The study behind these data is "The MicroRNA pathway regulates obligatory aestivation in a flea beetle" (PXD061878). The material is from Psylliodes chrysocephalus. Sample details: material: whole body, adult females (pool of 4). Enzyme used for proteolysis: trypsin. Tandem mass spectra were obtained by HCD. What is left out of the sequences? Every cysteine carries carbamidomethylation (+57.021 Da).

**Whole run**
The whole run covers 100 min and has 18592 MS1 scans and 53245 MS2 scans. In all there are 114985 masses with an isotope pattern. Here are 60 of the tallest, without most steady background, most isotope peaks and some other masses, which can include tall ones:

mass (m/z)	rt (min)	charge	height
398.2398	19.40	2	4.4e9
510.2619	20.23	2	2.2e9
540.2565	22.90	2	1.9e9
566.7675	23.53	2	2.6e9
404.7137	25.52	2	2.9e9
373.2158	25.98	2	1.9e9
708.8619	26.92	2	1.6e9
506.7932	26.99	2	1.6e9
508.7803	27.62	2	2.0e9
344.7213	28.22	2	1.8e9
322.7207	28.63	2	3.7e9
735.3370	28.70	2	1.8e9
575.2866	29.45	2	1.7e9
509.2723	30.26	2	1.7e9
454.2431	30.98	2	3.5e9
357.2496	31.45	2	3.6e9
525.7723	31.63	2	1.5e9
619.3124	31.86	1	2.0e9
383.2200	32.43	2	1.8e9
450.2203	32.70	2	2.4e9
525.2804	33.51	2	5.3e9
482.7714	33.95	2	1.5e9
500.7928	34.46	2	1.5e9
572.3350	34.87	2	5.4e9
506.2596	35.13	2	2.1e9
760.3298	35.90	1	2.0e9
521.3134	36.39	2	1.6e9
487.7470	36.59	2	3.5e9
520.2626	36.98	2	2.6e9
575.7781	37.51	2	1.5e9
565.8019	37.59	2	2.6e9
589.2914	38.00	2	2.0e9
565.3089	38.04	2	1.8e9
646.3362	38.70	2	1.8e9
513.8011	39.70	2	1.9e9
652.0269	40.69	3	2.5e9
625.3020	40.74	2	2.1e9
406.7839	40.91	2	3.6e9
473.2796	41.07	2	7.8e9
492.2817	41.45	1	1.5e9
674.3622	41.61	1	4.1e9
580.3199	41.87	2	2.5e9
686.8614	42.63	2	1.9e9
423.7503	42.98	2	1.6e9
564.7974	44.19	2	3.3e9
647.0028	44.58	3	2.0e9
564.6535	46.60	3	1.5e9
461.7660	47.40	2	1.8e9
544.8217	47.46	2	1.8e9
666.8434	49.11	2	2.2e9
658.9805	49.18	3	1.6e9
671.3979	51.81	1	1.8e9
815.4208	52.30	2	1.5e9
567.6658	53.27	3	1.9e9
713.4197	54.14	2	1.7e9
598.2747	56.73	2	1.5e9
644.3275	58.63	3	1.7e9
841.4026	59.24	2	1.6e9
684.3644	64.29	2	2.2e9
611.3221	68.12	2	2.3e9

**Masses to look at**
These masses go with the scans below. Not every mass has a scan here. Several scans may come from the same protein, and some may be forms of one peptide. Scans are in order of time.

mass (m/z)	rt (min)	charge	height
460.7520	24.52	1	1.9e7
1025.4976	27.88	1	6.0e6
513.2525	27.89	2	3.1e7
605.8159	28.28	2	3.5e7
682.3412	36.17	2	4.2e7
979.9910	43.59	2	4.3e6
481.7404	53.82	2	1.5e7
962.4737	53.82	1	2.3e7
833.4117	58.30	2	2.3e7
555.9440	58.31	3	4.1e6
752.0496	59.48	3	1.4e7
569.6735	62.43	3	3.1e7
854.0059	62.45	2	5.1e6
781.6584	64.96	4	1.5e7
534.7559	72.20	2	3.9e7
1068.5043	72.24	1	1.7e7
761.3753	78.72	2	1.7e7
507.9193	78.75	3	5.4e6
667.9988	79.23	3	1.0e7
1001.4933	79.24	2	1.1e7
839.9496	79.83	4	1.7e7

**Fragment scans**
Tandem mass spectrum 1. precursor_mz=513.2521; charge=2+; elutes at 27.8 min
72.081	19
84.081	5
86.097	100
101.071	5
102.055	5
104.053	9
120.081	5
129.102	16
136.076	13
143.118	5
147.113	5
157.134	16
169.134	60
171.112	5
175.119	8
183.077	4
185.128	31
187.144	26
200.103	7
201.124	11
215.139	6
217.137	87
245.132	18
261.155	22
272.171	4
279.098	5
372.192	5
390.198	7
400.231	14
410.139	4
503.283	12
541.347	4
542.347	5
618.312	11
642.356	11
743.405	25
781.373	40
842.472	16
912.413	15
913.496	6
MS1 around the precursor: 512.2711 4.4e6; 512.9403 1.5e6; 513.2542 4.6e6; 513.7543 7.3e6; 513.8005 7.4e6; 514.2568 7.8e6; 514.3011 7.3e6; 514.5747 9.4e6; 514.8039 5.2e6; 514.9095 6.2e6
Proposed sequence: IMYDLENK
Confidence in the match: 99%
Competing matches: none
Source protein: Serine hydroxymethyltransferase (PSYICH_LOCUS1901, A0A9P0CFD9)
Peaks accounted for:
84.081: immonium K-NH3
86.097: immonium L/I
102.055: immonium E
104.053: immonium M
129.102: y1-H2O+
136.076: immonium Y
147.113: y1+
217.137: a2+
245.132: b2+
261.155: y2+
279.098: int. YD
372.192: y3-H2O+
390.198: y3+
410.139: int. MYD
503.283: y4+
618.312: y5+
781.373: y6+
912.413: y7+

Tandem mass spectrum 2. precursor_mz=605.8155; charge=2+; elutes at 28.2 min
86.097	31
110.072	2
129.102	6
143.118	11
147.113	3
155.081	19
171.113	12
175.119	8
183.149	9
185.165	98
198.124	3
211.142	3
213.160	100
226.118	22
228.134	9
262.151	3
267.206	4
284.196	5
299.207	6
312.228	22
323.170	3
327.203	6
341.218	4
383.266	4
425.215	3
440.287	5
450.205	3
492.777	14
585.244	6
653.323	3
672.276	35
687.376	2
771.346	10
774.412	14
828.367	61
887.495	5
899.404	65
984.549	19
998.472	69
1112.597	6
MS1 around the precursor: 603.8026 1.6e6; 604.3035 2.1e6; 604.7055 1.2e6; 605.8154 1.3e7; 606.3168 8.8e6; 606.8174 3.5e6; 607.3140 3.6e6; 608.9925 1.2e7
Proposed sequence: VIVAGVSCYSR
Confidence in the match: 99%
Competing matches: none
Source protein: Serine hydroxymethyltransferase (PSYICH_LOCUS1901, A0A9P0CFD9)
Peaks accounted for:
86.097: immonium L/I
143.118: int. VA-CO
171.113: int. VA
175.119: y1+
185.165: a2+
213.160: b2+
228.134: int. VAG
262.151: y2+
284.196: int. IVA
312.228: b3+
327.203: int. VAGV
341.218: int. IVAG
383.266: b4+
425.215: y3+
440.287: b5+
450.205: y8++
585.244: y4+
672.276: y5+
771.346: y6+
828.367: y7+
899.404: y8+
998.472: y9+

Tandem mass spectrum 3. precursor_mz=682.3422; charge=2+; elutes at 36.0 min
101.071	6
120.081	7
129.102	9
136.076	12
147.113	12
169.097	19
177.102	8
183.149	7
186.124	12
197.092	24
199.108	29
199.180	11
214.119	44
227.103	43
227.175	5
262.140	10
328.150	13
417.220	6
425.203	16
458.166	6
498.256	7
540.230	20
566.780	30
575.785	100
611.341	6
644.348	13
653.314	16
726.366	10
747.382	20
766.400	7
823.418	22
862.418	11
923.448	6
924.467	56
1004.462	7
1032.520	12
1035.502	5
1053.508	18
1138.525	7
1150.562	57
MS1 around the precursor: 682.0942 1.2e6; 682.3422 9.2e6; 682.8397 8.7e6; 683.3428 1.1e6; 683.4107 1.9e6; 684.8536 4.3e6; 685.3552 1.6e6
Proposed sequence: VNPETGLIDYDK
Confidence in the match: 99%
Competing matches: none
Source protein: Serine hydroxymethyltransferase (PSYICH_LOCUS1901, A0A9P0CFD9)
Peaks accounted for:
129.102: y1-H2O+
136.076: immonium Y
147.113: y1+
186.124: a2+
197.092: b2-NH3+
199.108: int. PE-CO
199.180: int. LI-CO
214.119: b2+
227.103: int. PE
227.175: int. LI
262.140: y2+
328.150: int. PET
425.203: y3+
498.256: int. PETGL
540.230: y4+
566.780: y10-H2O++
575.785: y10++
611.341: int. PETGLI
653.314: y5+
766.400: y6+
823.418: y7+
924.467: y8+
1035.502: y9-H2O+
1053.508: y9+
1150.562: y10+

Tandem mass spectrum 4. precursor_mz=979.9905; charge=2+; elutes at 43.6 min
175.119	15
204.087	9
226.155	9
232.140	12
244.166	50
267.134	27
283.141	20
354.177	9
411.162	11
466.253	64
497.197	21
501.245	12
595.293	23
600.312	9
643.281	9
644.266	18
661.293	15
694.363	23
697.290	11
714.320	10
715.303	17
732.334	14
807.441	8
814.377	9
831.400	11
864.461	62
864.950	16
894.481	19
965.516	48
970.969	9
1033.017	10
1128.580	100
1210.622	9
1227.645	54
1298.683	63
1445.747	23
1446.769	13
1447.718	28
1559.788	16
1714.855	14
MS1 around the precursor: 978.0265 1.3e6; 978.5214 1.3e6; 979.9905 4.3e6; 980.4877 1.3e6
Proposed sequence: SGSPANFAVYTGIVEPHGR
Confidence in the match: 99%
Competing matches: none
Source protein: Serine hydroxymethyltransferase (PSYICH_LOCUS1901, A0A9P0CFD9)
Peaks accounted for:
175.119: y1+
232.140: y2+
283.141: int. PAN
466.253: y4+
497.197: b6-NH3+
501.245: int. PANFA
595.293: y5+
600.312: int. PANFAV
643.281: b7-H2O+
644.266: b7-NH3+
661.293: b7+
694.363: y6+
714.320: b8-H2O+
715.303: b8-NH3+
732.334: b8+
807.441: y7+
814.377: b9-NH3+
831.400: b9+
864.461: y8+
965.516: y9+
970.969: precursor-H2O++
1128.580: y10+
1210.622: y11-NH3+
1227.645: y11+
1298.683: y12+
1445.747: y13+
1559.788: y14+

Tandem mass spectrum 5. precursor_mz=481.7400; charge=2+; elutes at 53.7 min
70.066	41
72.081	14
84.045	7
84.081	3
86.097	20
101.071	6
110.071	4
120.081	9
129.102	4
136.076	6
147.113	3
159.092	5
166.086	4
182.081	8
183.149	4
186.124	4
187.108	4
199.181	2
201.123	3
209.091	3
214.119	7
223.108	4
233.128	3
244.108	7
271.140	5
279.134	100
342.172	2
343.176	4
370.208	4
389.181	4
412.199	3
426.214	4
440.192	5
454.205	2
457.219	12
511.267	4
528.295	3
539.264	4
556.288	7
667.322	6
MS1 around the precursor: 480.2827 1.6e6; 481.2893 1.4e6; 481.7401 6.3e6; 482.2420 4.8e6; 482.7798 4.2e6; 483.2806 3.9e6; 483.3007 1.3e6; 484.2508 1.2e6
Proposed sequence: WGVNVQPY
Confidence in the match: 99%
Competing matches: none
Source protein: Serine hydroxymethyltransferase (PSYICH_LOCUS1901, A0A9P0CFD9)
Peaks accounted for:
70.066: immonium P
72.081: immonium V
84.045: immonium Q-NH3
101.071: immonium Q
136.076: immonium Y
159.092: immonium W
182.081: y1+
186.124: int. VN-CO
214.119: int. VN
244.108: b2+
271.140: int. GVN
279.134: y2+
343.176: b3+
370.208: int. GVNV
389.181: y3-H2O+
440.192: b4-NH3+
457.219: b4+
528.295: a5+
539.264: b5-NH3+
556.288: b5+
667.322: b6-NH3+

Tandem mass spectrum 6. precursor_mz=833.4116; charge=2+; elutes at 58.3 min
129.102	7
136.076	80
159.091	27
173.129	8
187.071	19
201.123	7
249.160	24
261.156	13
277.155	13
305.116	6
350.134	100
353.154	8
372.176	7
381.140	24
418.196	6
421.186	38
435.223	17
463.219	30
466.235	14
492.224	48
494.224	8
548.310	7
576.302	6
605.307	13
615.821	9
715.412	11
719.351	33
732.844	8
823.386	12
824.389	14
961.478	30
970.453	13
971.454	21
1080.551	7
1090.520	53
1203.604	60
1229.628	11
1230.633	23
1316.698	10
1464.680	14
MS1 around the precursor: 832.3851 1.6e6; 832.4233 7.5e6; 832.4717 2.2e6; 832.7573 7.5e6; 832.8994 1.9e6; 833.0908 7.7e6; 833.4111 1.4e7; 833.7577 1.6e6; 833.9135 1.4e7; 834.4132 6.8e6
Proposed sequence: GEYILEEINIACNK
Confidence in the match: 99%
Competing matches: none
Source protein: Serine hydroxymethyltransferase (PSYICH_LOCUS1901, A0A9P0CFD9)
Peaks accounted for:
129.102: y1-H2O+
136.076: immonium Y
187.071: b2+
249.160: int. YI-CO
261.156: y2+
277.155: int. YI
350.134: b3+
372.176: int. LEE
421.186: y3+
435.223: a4+
463.219: b4+
492.224: y4+
548.310: a5+
576.302: b5+
605.307: y5+
719.351: y6+
961.478: y8+
1090.520: y9+
1203.604: y10+
1316.698: y11+

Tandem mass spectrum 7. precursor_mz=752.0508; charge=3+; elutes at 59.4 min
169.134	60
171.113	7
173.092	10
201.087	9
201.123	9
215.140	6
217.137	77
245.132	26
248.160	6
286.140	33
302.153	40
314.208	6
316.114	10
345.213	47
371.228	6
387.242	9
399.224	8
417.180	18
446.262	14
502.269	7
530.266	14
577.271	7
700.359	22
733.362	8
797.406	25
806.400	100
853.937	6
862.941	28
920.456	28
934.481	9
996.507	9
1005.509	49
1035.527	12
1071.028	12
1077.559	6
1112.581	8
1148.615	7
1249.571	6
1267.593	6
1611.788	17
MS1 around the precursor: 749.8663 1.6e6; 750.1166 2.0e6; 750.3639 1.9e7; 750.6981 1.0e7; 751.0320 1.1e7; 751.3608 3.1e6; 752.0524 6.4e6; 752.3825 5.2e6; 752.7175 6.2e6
Proposed sequence: IMGLDLPDGGHLTHGFFTPTK
Confidence in the match: 99%
Competing matches: none
Source protein: Serine hydroxymethyltransferase (PSYICH_LOCUS1901, A0A9P0CFD9)
Peaks accounted for:
171.113: int. GL
215.140: int. LT
217.137: a2+
245.132: b2+
248.160: y2+
286.140: int. GLD
302.153: b3+
345.213: y3+
399.224: int. GLDL
417.180: int. MGLD
446.262: y4+
502.269: a5+
530.266: b5+
577.271: int. PDGGHL
700.359: y13++
806.400: y15++
853.937: y16-H2O++
862.941: y16++
920.456: y17++
934.481: y8+
996.507: y19-H2O++
1005.509: y19++
1035.527: y9+
1071.028: y20++
1148.615: y10+
1611.788: y15+

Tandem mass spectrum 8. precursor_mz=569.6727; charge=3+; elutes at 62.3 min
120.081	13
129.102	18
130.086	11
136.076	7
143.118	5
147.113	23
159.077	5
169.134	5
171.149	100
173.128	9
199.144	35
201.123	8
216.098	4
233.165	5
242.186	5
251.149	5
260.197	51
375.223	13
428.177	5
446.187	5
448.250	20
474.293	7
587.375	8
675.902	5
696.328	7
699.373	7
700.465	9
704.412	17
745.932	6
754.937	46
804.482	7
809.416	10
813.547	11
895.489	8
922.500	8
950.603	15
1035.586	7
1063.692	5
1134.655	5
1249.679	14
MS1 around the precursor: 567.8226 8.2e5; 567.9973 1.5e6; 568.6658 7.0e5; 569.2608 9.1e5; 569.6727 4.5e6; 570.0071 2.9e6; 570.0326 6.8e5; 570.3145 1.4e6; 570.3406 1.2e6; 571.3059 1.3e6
Proposed sequence: VVTGGTELHLLLVDLK
Confidence in the match: 99%
Competing matches: none
Source protein: Serine hydroxymethyltransferase (PSYICH_LOCUS1901, A0A9P0CFD9)
Peaks accounted for:
129.102: y1-H2O+
130.086: y1-NH3+
147.113: y1+
159.077: int. TG
171.149: a2+
173.128: int. VT-CO
199.144: b2+
201.123: int. VT
216.098: int. TGG
242.186: y2-H2O+
251.149: int. LH
260.197: y2+
375.223: y3+
474.293: y4+
587.375: y5+
675.902: y12++
700.465: y6+
704.412: y13++
745.932: y14-H2O++
754.937: y14++
813.547: y7+
950.603: y8+
1063.692: y9+

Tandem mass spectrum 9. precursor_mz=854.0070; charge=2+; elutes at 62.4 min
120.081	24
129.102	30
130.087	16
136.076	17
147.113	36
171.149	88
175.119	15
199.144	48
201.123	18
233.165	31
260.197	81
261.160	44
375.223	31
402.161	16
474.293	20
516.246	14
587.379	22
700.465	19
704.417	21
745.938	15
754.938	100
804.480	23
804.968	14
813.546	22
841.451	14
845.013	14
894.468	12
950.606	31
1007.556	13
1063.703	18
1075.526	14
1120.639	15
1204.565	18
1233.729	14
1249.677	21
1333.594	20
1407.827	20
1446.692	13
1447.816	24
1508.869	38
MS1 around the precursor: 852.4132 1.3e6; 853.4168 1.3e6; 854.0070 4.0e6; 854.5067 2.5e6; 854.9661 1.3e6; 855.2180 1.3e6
Same neutral mass as scan 8, in a different charge state and at about the same time. Recurring here: scan 8's y4+, y5+, y6+, y7+, y8+, y9+, y13++ and y14++.
Proposed sequence: VVTGGTELHLLLVDLK
Confidence in the match: 99%
Competing matches: none
Source protein: Serine hydroxymethyltransferase (PSYICH_LOCUS1901, A0A9P0CFD9)
Peaks accounted for:
129.102: y1-H2O+
130.087: y1-NH3+
147.113: y1+
171.149: a2+
199.144: b2+
201.123: int. VT
260.197: y2+
375.223: y3+
474.293: y4+
587.379: y5+
700.465: y6+
704.417: y13++
745.938: y14-H2O++
754.938: y14++
804.480: y15++
813.546: y7+
845.013: precursor-H2O++
894.468: b9+
950.606: y8+
1007.556: b10+
1063.703: y9+
1120.639: b11+
1233.729: b12+
1407.827: y13+
1447.816: b14+
1508.869: y14+

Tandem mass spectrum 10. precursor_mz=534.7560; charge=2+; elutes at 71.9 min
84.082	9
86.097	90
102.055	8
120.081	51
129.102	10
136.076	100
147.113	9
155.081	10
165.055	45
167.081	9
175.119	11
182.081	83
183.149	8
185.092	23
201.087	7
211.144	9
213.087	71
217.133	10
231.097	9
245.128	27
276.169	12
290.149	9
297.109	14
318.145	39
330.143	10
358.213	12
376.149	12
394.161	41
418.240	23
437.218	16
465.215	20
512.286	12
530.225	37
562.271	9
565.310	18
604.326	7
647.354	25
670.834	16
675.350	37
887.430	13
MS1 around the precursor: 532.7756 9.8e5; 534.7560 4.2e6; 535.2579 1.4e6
Proposed sequence: FPLPGYPDY
Confidence in the match: 99%
Competing matches: none
Source protein: Serine hydroxymethyltransferase (PSYICH_LOCUS1901, A0A9P0CFD9)
Peaks accounted for:
86.097: immonium L/I
120.081: immonium F
136.076: immonium Y
155.081: int. PG
182.081: y1+
183.149: int. PL-CO
185.092: int. PD-CO
211.144: int. PL
213.087: int. PD
217.133: a2+
245.128: b2+
297.109: y2+
318.145: int. PGY
358.213: b3+
376.149: y3-H2O+
394.161: y3+
512.286: b5+
530.225: int. PGYPD
647.354: a6+
675.350: b6+
887.430: b8+

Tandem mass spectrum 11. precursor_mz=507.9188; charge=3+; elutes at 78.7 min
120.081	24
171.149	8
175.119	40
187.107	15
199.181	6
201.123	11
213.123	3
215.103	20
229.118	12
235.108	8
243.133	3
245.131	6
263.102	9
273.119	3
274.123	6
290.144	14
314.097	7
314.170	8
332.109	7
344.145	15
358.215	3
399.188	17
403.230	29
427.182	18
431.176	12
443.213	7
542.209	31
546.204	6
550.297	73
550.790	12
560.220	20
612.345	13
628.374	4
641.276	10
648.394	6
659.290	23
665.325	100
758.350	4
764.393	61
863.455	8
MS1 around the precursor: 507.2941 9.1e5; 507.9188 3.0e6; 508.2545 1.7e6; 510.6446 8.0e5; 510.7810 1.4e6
Proposed sequence: ESDIDVVVDFIDR
Confidence in the match: 99%
Competing matches: none
Source protein: Serine hydroxymethyltransferase (PSYICH_LOCUS1901, A0A9P0CFD9)
Peaks accounted for:
120.081: immonium F
175.119: y1+
187.107: int. DV-CO
201.123: int. DI-CO
215.103: int. DV
229.118: int. DI
235.108: int. DF-CO
263.102: int. DF
273.119: y2-NH3+
290.144: y2+
314.097: b3-H2O+
314.170: int. DVV
332.109: b3+
344.145: int. DID
403.230: y3+
427.182: b4-H2O+
431.176: int. SDID
443.213: int. DIDV
542.209: b5-H2O+
550.297: y4+
560.220: b5+
641.276: b6-H2O+
659.290: b6+
665.325: y5+
758.350: b7+
764.393: y6+
863.455: y7+

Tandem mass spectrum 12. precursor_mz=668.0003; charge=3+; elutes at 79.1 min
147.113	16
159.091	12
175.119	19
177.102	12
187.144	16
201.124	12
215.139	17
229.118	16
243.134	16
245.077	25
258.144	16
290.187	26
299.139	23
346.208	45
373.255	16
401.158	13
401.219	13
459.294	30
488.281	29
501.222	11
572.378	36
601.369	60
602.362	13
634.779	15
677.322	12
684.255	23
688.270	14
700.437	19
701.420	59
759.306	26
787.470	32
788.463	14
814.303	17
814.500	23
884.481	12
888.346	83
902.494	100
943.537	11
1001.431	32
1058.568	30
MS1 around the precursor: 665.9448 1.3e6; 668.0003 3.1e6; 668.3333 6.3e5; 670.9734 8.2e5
Proposed sequence: YYGGNEFIDEIEILAQK
Confidence in the match: 99%
Competing matches: none
Source protein: Serine hydroxymethyltransferase (PSYICH_LOCUS1901, A0A9P0CFD9)
Peaks accounted for:
147.113: y1+
258.144: y2-NH3+
299.139: a2+
346.208: y3+
459.294: y4+
572.378: y5+
684.255: b6+
701.420: y6+
814.303: b7-NH3+
814.500: y7+
943.537: y8+
1058.568: y9+

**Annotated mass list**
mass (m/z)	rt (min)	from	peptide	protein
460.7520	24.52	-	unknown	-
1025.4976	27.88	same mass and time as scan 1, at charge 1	IMYDLENK	Serine hydroxymethyltransferase (A0A9P0CFD9)
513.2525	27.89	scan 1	IMYDLENK	Serine hydroxymethyltransferase (A0A9P0CFD9)
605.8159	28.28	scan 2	VIVAGVSCYSR	Serine hydroxymethyltransferase (A0A9P0CFD9)
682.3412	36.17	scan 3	VNPETGLIDYDK	Serine hydroxymethyltransferase (A0A9P0CFD9)
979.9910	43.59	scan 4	SGSPANFAVYTGIVEPHGR	Serine hydroxymethyltransferase (A0A9P0CFD9)
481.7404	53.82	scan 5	WGVNVQPY	Serine hydroxymethyltransferase (A0A9P0CFD9)
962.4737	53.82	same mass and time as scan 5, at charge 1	WGVNVQPY	Serine hydroxymethyltransferase (A0A9P0CFD9)
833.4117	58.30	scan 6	GEYILEEINIACNK	Serine hydroxymethyltransferase (A0A9P0CFD9)
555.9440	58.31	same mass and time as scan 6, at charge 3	GEYILEEINIACNK	Serine hydroxymethyltransferase (A0A9P0CFD9)
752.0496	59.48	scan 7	IMGLDLPDGGHLTHGFFTPTK	Serine hydroxymethyltransferase (A0A9P0CFD9)
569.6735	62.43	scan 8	VVTGGTELHLLLVDLK	Serine hydroxymethyltransferase (A0A9P0CFD9)
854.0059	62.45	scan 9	VVTGGTELHLLLVDLK	Serine hydroxymethyltransferase (A0A9P0CFD9)
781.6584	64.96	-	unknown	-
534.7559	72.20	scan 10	FPLPGYPDY	Serine hydroxymethyltransferase (A0A9P0CFD9)
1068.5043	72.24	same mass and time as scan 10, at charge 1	FPLPGYPDY	Serine hydroxymethyltransferase (A0A9P0CFD9)
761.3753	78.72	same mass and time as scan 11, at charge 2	ESDIDVVVDFIDR	Serine hydroxymethyltransferase (A0A9P0CFD9)
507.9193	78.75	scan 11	ESDIDVVVDFIDR	Serine hydroxymethyltransferase (A0A9P0CFD9)
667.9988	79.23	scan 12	YYGGNEFIDEIEILAQK	Serine hydroxymethyltransferase (A0A9P0CFD9)
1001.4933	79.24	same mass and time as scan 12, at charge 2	YYGGNEFIDEIEILAQK	Serine hydroxymethyltransferase (A0A9P0CFD9)
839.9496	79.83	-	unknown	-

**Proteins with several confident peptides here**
- Scans 1, 2, 3, 4, 5, 6, 7, 8, 9, 10, 11 and 12: 11 peptides of Serine hydroxymethyltransferase (PSYICH_LOCUS1901, A0A9P0CFD9). These scans cover residues 102-118, 131-178, 194-205, 217-227, 303-310, 368-383, 392-405, 434-446 and 493-501 of its 501 residues.